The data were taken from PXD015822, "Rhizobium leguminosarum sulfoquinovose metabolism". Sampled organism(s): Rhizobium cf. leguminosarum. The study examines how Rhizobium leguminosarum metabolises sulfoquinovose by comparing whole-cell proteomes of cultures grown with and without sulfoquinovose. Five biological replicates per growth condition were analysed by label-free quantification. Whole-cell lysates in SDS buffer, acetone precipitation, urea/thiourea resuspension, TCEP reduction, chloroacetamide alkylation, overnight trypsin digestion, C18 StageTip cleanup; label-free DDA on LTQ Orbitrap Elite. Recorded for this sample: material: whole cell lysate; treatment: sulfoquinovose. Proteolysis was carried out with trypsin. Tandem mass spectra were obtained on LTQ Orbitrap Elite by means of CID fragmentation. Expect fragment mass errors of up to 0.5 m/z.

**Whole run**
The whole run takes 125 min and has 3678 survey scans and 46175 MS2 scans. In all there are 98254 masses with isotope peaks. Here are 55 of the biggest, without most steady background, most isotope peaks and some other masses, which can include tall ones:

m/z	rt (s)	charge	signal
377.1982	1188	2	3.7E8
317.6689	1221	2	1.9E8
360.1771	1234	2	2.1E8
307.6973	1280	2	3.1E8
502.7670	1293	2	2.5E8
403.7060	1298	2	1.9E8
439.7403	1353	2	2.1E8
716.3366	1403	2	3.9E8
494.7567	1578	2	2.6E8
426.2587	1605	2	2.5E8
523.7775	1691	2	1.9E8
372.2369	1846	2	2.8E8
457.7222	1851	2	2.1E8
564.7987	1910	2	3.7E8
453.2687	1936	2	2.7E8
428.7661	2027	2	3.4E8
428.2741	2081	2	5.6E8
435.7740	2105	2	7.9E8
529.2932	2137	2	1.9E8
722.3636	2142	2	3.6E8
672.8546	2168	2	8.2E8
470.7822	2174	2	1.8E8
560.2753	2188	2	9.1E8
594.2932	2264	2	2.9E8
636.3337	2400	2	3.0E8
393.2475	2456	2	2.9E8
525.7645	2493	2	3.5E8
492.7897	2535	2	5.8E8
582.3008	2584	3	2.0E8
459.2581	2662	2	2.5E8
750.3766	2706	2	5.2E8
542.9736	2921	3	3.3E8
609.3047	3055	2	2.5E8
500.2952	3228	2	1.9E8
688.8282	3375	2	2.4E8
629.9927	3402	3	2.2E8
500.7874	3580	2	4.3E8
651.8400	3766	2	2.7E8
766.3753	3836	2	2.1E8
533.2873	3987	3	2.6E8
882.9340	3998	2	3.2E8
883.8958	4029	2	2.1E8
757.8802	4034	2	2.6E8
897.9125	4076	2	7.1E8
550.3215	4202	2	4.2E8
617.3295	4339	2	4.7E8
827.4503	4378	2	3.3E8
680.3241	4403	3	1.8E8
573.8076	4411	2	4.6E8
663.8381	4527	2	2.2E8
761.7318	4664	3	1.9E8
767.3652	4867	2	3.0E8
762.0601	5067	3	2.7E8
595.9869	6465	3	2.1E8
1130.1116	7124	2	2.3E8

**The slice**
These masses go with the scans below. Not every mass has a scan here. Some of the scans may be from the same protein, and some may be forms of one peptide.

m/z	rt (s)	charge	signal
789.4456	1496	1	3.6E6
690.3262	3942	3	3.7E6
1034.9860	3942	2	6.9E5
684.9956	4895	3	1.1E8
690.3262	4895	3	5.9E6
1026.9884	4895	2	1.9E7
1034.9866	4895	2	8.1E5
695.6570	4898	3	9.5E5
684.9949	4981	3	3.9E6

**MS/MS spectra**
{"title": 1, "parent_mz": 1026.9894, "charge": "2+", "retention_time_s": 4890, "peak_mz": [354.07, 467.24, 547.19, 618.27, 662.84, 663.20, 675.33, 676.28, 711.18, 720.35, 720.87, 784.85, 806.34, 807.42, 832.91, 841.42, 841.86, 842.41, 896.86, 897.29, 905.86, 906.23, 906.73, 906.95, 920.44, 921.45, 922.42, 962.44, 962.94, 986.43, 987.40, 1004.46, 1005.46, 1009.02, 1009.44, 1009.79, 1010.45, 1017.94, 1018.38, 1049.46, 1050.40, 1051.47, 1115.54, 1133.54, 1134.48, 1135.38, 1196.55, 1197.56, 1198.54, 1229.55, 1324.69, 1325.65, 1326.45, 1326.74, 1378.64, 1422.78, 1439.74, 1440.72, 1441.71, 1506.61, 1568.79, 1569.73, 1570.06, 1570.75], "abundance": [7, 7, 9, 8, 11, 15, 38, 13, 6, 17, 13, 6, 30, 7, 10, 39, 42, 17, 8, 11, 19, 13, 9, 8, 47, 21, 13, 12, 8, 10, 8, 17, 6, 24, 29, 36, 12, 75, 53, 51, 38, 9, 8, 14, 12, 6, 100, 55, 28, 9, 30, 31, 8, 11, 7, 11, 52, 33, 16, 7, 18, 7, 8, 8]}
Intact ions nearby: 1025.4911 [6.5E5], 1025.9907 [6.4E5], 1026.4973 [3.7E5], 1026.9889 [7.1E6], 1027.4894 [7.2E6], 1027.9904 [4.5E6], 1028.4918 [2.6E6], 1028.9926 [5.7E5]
Fragment annotation:
* 547.19 = y4
* 618.27 = y5
* 675.33 = y6
* 806.34 = y7
* 920.44 = y8
* 1049.46 = y9
* 1196.55 = y10
* 1324.69 = y11
* 662.84 = y11++
* 1439.74 = y12
* 720.35 = y12++
* 1568.79 = y13
* 784.85 = y13++
* 841.86 = y14++
* 905.86 = y15++
* 962.44 = y16++
* 1004.46 = b8
* 1133.54 = b9
* 1378.64 = b11
* 1506.61 = b13
* 354.07 = b3-H2O
* 467.24 = b4-H2O
* 986.43 = b8-H2O
* 1115.54 = b9-H2O
* 1229.55 = b10-H2O
* 1017.94 = p-H2O++
* 676.28 = y6 isotope
* 807.42 = y7 isotope
* 921.45 = y8 isotope
* 1005.46 = b8 isotope
* 1050.40 = y9 isotope
* 1134.48 = b9 isotope
* 1197.56 = y10 isotope
* 1325.65 = y11 isotope
* 1440.72 = y12 isotope
* 1569.73 = y13 isotope
Candidate: EIELEDKFENMGAQMLR
Match confidence: very high, 99%
Protein: Chaperonin GroEL (groL, A0A7Y2W4X6, Rhizobium laguerreae)

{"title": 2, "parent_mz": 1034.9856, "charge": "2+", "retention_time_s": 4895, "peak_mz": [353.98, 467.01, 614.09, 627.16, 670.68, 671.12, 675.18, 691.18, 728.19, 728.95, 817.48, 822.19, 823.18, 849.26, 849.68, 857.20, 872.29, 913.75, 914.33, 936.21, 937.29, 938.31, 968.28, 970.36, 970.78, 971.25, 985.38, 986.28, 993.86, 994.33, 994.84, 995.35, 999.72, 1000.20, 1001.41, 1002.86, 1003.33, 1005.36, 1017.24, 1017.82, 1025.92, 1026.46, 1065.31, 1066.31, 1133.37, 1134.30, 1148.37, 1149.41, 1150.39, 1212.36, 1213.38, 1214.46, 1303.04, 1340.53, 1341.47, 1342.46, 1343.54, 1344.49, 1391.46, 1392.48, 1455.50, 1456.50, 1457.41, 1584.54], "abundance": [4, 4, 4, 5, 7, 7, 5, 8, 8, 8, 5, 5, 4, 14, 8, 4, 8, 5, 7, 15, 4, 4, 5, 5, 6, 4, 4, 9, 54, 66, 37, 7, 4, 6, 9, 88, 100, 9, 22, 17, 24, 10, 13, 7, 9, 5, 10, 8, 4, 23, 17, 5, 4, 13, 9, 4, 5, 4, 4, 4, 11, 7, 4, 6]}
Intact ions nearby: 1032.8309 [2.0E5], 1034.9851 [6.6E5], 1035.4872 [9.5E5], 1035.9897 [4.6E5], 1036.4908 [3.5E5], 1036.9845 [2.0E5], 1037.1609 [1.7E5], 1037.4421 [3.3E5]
Relative to scan 1, the neutral mass is about 15.99 Da heavier. Recurring here: scan 1's b9 and y6. Moved by the same mass: that scan's y7 to 822.19, y8 to 936.21, y9 to 1065.31, y10 to 1212.36, y11 to 1340.53.
Fragment annotation:
* 675.18 = y6
* 822.19 = y7
* 936.21 = y8
* 1065.31 = y9
* 1212.36 = y10
* 1340.53 = y11
* 670.68 = y11++
* 1455.50 = y12
* 728.19 = y12++
* 1584.54 = y13
* 849.26 = y14++
* 913.75 = y15++
* 970.36 = y16++
* 614.09 = b5
* 857.20 = b7
* 1133.37 = b9
* 353.98 = b3-H2O
* 467.01 = b4-H2O
* 986.28 = b8-H2O
* 1025.92 = p-H2O++
* 937.29 = y8 isotope
* 1066.31 = y9 isotope
* 1134.30 = b9 isotope
* 1213.38 = y10 isotope
* 1341.47 = y11 isotope
* 1456.50 = y12 isotope
Candidate: EIELEDKFENM[+15.9949]GAQMLR
Match confidence: moderate, 70%
Close rivals: EIELEDKFENMGAQM[+15.9949]LR - very low, 30%
Too few site-determining ions to place the modification firmly.
Protein: Chaperonin GroEL (groL, A0A7Y2W4X6, Rhizobium laguerreae)

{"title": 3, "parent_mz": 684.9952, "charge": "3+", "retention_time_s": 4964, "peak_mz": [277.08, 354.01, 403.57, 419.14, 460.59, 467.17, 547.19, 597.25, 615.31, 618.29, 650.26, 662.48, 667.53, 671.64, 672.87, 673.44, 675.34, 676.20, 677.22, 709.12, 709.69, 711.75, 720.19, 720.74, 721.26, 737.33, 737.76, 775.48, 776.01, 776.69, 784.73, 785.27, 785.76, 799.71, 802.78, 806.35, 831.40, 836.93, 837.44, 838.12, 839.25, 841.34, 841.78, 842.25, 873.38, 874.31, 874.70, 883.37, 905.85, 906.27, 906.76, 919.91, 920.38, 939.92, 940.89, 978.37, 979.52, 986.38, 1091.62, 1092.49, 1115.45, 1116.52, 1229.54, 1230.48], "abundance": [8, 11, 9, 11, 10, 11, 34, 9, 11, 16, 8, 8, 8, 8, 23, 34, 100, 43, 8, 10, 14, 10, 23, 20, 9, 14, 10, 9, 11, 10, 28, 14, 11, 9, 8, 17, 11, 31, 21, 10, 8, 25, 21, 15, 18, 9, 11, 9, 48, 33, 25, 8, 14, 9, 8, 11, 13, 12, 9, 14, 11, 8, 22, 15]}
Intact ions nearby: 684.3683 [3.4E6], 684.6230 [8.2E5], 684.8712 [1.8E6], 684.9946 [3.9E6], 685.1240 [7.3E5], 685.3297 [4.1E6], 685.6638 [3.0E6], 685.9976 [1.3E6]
The same neutral mass as scan 1, in a different charge state. Shared peaks include scan 1's y4, y5, y6, y7, y8, y12++, y13++ and y15++.
Fragment annotation:
* 419.14 = y3
* 547.19 = y4
* 618.29 = y5
* 675.34 = y6
* 806.35 = y7
* 920.38 = y8
* 460.59 = y8++
* 720.19 = y12++
* 784.73 = y13++
* 841.34 = y14++
* 905.85 = y15++
* 883.37 = b15++
* 939.92 = b16++
* 467.17 = b4-H2O
* 1115.45 = b9-H2O
* 1229.54 = b10-H2O
* 615.31 = b10-H2O++
* 676.20 = y6 isotope
* 1116.52 = b9-H2O isotope
* 1230.48 = b10-H2O isotope
Candidate: EIELEDKFENMGAQMLR
Match confidence: very high, 99%
Protein: Chaperonin GroEL (groL, A0A7Y2W4X6, Rhizobium laguerreae)

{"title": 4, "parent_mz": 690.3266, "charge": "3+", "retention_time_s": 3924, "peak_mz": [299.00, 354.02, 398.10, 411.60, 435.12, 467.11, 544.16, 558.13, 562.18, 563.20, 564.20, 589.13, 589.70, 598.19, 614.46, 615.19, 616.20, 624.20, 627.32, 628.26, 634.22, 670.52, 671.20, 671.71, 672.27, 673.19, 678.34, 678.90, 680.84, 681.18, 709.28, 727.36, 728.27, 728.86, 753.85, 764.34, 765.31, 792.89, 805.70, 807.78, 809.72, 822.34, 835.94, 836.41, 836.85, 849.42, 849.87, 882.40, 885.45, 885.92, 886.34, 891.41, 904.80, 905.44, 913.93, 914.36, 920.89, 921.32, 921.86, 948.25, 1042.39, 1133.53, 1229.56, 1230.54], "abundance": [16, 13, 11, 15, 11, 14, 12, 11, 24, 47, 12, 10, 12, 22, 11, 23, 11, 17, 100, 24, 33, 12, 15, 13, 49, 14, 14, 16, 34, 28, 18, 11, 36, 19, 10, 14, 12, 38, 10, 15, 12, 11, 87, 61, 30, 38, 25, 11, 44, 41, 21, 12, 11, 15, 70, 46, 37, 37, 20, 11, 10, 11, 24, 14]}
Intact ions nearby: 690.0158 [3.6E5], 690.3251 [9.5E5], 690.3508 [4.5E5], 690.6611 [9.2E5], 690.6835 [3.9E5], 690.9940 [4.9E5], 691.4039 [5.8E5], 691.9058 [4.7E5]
Compared with scan 1, this peptide measures about 15.99 Da heavier. The peaks in common include that scan's b9. Moved by the same mass, divided by the ion's charge: scan 1's y4 to 563.20, y5 to 634.22, y7 to 822.34, y11++ to 671.20, y12++ to 728.27.
Fragment annotation:
* 435.12 = y3
* 563.20 = y4
* 634.22 = y5
* 822.34 = y7
* 671.20 = y11++
* 728.27 = y12++
* 792.89 = y13++
* 849.42 = y14++
* 913.93 = y15++
* 614.46 = b5
* 1133.53 = b9
* 624.20 = b10++
* 753.85 = b13++
* 891.41 = b15++
* 948.25 = b16++
* 1229.56 = b10-H2O
* 680.84 = b11-H2O++
* 882.40 = b15-H2O++
* 564.20 = y4 isotope
* 1230.54 = b10-H2O isotope
Candidate: EIELEDKFENMGAQM[+15.9949]LR
Match confidence: very high, 99%
Protein: Chaperonin GroEL (groL, A0A7Y2W4X6, Rhizobium laguerreae)

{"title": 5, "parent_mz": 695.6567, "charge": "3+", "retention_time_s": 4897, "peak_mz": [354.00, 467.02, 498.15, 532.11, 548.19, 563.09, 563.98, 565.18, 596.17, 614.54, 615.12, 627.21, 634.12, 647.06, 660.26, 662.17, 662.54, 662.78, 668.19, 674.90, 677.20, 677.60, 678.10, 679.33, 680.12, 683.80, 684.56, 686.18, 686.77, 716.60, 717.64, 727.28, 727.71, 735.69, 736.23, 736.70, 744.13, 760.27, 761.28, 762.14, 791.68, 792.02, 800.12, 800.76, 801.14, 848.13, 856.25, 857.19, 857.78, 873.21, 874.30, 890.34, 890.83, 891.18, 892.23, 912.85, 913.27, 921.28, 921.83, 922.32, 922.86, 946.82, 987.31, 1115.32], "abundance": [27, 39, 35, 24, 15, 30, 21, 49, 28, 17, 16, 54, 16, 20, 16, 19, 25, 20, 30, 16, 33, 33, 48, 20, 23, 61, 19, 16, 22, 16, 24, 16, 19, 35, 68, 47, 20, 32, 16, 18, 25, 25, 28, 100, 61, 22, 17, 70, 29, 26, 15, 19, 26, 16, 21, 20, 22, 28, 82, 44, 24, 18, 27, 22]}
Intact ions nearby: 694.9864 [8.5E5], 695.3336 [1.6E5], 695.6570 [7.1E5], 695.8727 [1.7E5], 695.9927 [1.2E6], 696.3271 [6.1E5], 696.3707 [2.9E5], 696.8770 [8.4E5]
Against scan 4, the neutral mass is about 15.99 Da heavier. Recurring here: that scan's y4 and y5. Shifted by that mass, divided by the ion's charge: scan 4's y12++ to 736.23, y13++ to 800.76, y15++ to 921.83.
Fragment annotation:
* 563.09 = y4
* 634.12 = y5
* 614.54 = y10++
* 736.23 = y12++
* 800.76 = y13++
* 921.83 = y15++
* 354.00 = b3-H2O
* 596.17 = b5-H2O
* 890.34 = b15-H2O++
* 857.19 = b7 or y14++
Candidate: EIELEDKFENM[+15.9949]GAQM[+15.9949]LR
Match confidence: moderate, 80%
Protein: Chaperonin GroEL (groL, A0A7Y2W4X6, Rhizobium laguerreae), if the peptide is right

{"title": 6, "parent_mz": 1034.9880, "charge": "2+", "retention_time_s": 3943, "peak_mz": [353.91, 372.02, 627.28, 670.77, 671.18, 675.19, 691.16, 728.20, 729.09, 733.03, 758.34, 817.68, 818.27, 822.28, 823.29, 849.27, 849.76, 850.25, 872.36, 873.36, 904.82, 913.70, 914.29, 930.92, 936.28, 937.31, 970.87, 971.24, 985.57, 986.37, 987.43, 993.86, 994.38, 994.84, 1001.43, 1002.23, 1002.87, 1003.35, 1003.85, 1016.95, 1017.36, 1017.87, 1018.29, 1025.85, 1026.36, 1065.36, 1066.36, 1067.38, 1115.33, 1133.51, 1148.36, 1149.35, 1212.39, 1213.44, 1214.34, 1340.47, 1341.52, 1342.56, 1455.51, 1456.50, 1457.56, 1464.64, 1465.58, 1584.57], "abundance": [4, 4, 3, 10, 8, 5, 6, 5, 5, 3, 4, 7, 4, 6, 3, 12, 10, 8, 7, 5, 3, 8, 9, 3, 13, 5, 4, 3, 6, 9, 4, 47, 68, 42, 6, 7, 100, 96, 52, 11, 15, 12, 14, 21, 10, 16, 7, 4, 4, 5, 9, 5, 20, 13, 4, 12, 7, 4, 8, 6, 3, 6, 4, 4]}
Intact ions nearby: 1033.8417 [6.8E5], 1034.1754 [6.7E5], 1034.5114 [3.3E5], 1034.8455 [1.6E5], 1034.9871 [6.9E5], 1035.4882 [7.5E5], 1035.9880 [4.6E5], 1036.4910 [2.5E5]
Same neutral mass as scan 4, in a different charge state and at about the same time. A modification may sit on another residue here, which would move the fragments between the two sites. Shared peaks include scan 4's b9, y7, y11++, y12++, y14++ and y15++.
Fragment annotation:
* 675.19 = y6
* 822.28 = y7
* 936.28 = y8
* 1065.36 = y9
* 1212.39 = y10
* 1340.47 = y11
* 670.77 = y11++
* 1455.51 = y12
* 728.20 = y12++
* 1584.57 = y13
* 849.27 = y14++
* 914.29 = y15++
* 372.02 = b3
* 729.09 = b6
* 1133.51 = b9
* 353.91 = b3-H2O
* 986.37 = b8-H2O
* 1115.33 = b9-H2O
* 1025.85 = p-H2O++
* 823.29 = y7 isotope
* 937.31 = y8 isotope
* 1066.36 = y9 isotope
* 1213.44 = y10 isotope
* 1341.52 = y11 isotope
* 1456.50 = y12 isotope
Candidate: EIELEDKFENM[+15.9949]GAQMLR
Match confidence: moderate, 65%
Close rivals: EIELEDKFENMGAQM[+15.9949]LR - very low, 30%
Too few site-determining ions to place the modification firmly.
Protein: Chaperonin GroEL (groL, A0A7Y2W4X6, Rhizobium laguerreae)

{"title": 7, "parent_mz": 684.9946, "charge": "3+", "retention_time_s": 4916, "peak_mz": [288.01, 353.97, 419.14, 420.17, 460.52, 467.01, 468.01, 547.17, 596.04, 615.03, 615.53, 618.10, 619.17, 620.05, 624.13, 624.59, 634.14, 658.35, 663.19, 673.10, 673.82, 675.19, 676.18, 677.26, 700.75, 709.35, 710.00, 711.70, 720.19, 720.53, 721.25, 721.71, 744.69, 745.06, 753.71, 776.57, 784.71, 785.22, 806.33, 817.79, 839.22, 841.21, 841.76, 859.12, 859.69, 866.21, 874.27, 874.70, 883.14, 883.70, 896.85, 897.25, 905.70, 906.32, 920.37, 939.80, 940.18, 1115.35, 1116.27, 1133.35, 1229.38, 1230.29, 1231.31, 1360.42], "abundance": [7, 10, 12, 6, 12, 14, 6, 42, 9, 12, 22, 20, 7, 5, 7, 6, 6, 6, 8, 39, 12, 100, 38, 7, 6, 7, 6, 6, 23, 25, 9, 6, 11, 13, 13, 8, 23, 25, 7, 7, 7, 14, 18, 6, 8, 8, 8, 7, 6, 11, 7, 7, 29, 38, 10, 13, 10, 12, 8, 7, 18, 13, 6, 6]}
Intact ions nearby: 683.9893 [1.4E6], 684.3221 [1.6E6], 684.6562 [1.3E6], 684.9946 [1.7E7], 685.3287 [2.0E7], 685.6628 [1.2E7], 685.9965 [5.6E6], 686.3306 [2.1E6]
Same precursor as scan 3. The peaks in common include that scan's y6, y7, y8, y8++, y12++, y13++, y14++ and y15++.
Fragment annotation:
* 288.01 = y2
* 419.14 = y3
* 547.17 = y4
* 618.10 = y5
* 675.19 = y6
* 806.33 = y7
* 920.37 = y8
* 460.52 = y8++
* 720.53 = y12++
* 785.22 = y13++
* 841.76 = y14++
* 906.32 = y15++
* 1133.35 = b9
* 624.13 = b10++
* 753.71 = b13++
* 817.79 = b14++
* 883.70 = b15++
* 939.80 = b16++
* 896.85 = y15-H2O++
* 353.97 = b3-H2O
* 467.01 = b4-H2O
* 596.04 = b5-H2O
* 839.22 = b7-H2O
* 1115.35 = b9-H2O
* 1229.38 = b10-H2O
* 1360.42 = b11-H2O
* 709.35 = b12-H2O++
* 744.69 = b13-H2O++
* 874.27 = b15-H2O++
* 468.01 = b4-H2O isotope
* 619.17 = y5 isotope
* 676.18 = y6 isotope
* 1116.27 = b9-H2O isotope
* 1230.29 = b10-H2O isotope
Candidate: EIELEDKFENMGAQMLR
Match confidence: very high, 99%
Protein: Chaperonin GroEL (groL, A0A7Y2W4X6, Rhizobium laguerreae)

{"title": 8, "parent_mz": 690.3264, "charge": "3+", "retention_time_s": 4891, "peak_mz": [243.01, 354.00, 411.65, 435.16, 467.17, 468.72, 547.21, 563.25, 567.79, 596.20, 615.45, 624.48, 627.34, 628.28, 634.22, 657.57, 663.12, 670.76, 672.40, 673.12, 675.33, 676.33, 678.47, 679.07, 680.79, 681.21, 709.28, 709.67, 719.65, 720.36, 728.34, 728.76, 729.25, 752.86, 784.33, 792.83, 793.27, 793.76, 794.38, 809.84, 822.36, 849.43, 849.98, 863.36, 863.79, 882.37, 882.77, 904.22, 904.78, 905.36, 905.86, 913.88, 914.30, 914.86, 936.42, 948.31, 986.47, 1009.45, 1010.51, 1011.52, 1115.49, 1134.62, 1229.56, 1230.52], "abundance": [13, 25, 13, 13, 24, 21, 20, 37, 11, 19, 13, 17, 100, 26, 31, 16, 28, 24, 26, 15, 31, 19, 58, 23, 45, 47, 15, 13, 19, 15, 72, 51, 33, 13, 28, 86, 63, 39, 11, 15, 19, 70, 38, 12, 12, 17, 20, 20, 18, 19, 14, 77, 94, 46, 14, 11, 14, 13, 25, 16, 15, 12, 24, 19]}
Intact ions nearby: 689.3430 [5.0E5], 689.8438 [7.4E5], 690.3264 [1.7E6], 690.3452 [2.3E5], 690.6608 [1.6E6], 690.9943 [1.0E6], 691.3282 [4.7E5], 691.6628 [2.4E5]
The same precursor as scan 4, but 16 min later. Shared peaks include scan 4's y4, y5, y7, y11++, y12++, y13++, y14++ and y15++.
Fragment annotation:
* 435.16 = y3
* 563.25 = y4
* 634.22 = y5
* 822.36 = y7
* 411.65 = y7++
* 936.42 = y8
* 468.72 = y8++
* 670.76 = y11++
* 728.34 = y12++
* 792.83 = y13++
* 849.43 = y14++
* 914.30 = y15++
* 243.01 = b2
* 624.48 = b10++
* 948.31 = b16++
* 467.17 = b4-H2O
* 596.20 = b5-H2O
* 986.47 = b8-H2O
* 1115.49 = b9-H2O
* 615.45 = b10-H2O++
* 680.79 = b11-H2O++
* 709.28 = b12-H2O++
* 882.37 = b15-H2O++
Candidate: EIELEDKFENMGAQM[+15.9949]LR
Match confidence: high, 85%
Close rivals: EIELEDKFENM[+15.9949]GAQMLR - very low, 10%
Too few site-determining ions to place the modification firmly.
Protein: Chaperonin GroEL (groL, A0A7Y2W4X6, Rhizobium laguerreae)

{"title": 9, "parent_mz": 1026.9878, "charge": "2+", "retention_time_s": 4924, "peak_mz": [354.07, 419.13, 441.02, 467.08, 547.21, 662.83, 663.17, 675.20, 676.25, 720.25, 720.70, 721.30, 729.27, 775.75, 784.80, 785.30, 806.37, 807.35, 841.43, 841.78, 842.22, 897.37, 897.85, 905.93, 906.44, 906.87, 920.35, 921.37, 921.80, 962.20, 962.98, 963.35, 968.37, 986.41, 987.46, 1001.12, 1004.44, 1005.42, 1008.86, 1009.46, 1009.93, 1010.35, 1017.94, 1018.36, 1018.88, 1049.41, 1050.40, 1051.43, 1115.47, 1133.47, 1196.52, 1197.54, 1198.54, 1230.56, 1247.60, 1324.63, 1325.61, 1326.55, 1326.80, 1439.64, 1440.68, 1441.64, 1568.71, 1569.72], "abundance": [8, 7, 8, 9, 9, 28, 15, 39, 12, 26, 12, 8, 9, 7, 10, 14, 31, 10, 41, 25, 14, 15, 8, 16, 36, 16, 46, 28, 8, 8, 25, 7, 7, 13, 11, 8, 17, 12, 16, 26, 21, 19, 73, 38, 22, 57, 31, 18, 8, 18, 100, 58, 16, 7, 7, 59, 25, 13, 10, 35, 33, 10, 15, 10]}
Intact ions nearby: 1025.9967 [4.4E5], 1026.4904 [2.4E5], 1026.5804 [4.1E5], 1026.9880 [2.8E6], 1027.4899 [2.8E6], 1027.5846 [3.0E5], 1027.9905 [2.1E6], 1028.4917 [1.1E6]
Same neutral mass as scan 7, at another charge and at about the same time. Shared peaks include that scan's y4, y6, y7, y8, y12++, y13++, y14++ and y15++.
Fragment annotation:
* 419.13 = y3
* 547.21 = y4
* 675.20 = y6
* 806.37 = y7
* 920.35 = y8
* 1049.41 = y9
* 1196.52 = y10
* 1324.63 = y11
* 662.83 = y11++
* 1439.64 = y12
* 720.25 = y12++
* 1568.71 = y13
* 785.30 = y13++
* 841.43 = y14++
* 905.93 = y15++
* 729.27 = b6
* 1004.44 = b8
* 1133.47 = b9
* 1247.60 = b10
* 775.75 = y13-H2O++
* 354.07 = b3-H2O
* 986.41 = b8-H2O
* 1115.47 = b9-H2O
* 1230.56 = b10-NH3
* 1017.94 = p-H2O++
* 676.25 = y6 isotope
* 807.35 = y7 isotope
* 921.37 = y8 isotope
* 1005.42 = b8 isotope
* 1050.40 = y9 isotope
* 1197.54 = y10 isotope
* 1325.61 = y11 isotope
* 1440.68 = y12 isotope
* 1569.72 = y13 isotope
Candidate: EIELEDKFENMGAQMLR
Match confidence: very high, 99%
Protein: Chaperonin GroEL (groL, A0A7Y2W4X6, Rhizobium laguerreae)

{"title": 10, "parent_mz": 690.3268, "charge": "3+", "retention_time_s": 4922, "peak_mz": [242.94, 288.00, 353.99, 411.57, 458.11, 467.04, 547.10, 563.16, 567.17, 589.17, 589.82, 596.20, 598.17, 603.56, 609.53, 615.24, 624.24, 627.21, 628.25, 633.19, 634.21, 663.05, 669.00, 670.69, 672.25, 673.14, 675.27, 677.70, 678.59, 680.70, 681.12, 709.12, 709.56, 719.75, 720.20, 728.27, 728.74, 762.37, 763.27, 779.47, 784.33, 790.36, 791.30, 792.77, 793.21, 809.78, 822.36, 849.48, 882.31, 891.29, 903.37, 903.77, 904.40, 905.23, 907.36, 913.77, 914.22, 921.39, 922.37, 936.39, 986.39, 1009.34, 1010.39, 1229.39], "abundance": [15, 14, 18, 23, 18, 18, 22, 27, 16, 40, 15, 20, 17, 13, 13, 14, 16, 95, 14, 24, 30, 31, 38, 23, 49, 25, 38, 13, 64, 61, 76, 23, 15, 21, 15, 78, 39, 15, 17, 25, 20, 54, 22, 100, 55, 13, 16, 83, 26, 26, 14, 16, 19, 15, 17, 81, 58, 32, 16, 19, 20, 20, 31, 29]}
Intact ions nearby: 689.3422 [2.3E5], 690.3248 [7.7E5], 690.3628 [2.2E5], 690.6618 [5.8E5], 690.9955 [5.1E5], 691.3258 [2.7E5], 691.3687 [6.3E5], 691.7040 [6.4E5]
The same precursor as scan 4, but 17 min later. A modification may sit on another residue here, which would move the fragments between the two sites. Shared peaks include scan 4's b10++, b15++, y7, y12++, y13++, y14++ and y15++.
Fragment annotation:
* 288.00 = y2
* 547.10 = y4
* 675.27 = y6
* 822.36 = y7
* 936.39 = y8
* 670.69 = y11++
* 728.27 = y12++
* 792.77 = y13++
* 849.48 = y14++
* 913.77 = y15++
* 567.17 = b9++
* 624.24 = b10++
* 891.29 = b15++
* 596.20 = b5-H2O
Candidate: EIELEDKFENM[+15.9949]GAQMLR
Match confidence: moderate, 75%
Close rivals: EIELEDKFENMGAQM[+15.9949]LR - very low, 25%
Too few site-determining ions to place the modification firmly.
Protein: Chaperonin GroEL (groL, A0A7Y2W4X6, Rhizobium laguerreae)

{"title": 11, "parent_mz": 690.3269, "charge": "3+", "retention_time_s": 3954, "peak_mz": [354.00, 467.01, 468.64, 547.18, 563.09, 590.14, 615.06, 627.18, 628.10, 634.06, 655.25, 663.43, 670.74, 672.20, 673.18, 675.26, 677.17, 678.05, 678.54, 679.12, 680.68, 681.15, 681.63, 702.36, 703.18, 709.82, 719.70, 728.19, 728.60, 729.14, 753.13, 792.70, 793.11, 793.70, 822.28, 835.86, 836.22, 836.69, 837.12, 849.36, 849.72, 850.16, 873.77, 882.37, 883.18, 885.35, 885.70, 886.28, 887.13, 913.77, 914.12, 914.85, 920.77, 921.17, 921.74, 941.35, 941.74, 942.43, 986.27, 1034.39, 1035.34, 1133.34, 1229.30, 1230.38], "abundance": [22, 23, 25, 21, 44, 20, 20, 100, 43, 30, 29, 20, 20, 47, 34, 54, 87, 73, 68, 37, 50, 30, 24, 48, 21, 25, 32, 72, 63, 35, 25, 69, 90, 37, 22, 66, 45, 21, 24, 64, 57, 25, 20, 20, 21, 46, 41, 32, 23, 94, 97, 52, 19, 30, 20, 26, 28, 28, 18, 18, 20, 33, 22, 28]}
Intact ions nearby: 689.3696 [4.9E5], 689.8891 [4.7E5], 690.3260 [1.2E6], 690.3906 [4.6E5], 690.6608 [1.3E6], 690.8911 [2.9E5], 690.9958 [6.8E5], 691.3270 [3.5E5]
The same precursor as scan 4. A modification may sit on another residue here, which would move the fragments between the two sites. Shared peaks include that scan's b9, y7, y11++, y12++, y13++, y14++ and y15++.
Fragment annotation:
* 547.18 = y4
* 675.26 = y6
* 822.28 = y7
* 468.64 = y8++
* 670.74 = y11++
* 728.19 = y12++
* 793.11 = y13++
* 849.36 = y14++
* 914.12 = y15++
* 1133.34 = b9
* 882.37 = b15-H2O++
Candidate: EIELEDKFENM[+15.9949]GAQMLR
Match confidence: high, 85%
Close rivals: EIELEDKFENMGAQM[+15.9949]LR - very low, 15%
Too few site-determining ions to place the modification firmly.
Protein: Chaperonin GroEL (groL, A0A7Y2W4X6, Rhizobium laguerreae)

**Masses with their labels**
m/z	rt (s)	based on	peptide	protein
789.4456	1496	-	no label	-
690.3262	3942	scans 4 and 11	EIELEDKFENMGAQM[+15.9949]LR	groL
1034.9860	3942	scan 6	EIELEDKFENM[+15.9949]GAQMLR (site uncertain)	groL
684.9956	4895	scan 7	EIELEDKFENMGAQMLR	groL
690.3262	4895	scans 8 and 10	EIELEDKFENMGAQM[+15.9949]LR (site uncertain)	groL
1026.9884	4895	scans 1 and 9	EIELEDKFENMGAQMLR	groL
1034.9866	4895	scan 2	EIELEDKFENM[+15.9949]GAQMLR (site uncertain)	groL
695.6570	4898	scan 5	EIELEDKFENM[+15.9949]GAQM[+15.9949]LR (uncertain)	groL, if the peptide is right
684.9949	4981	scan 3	EIELEDKFENMGAQMLR	groL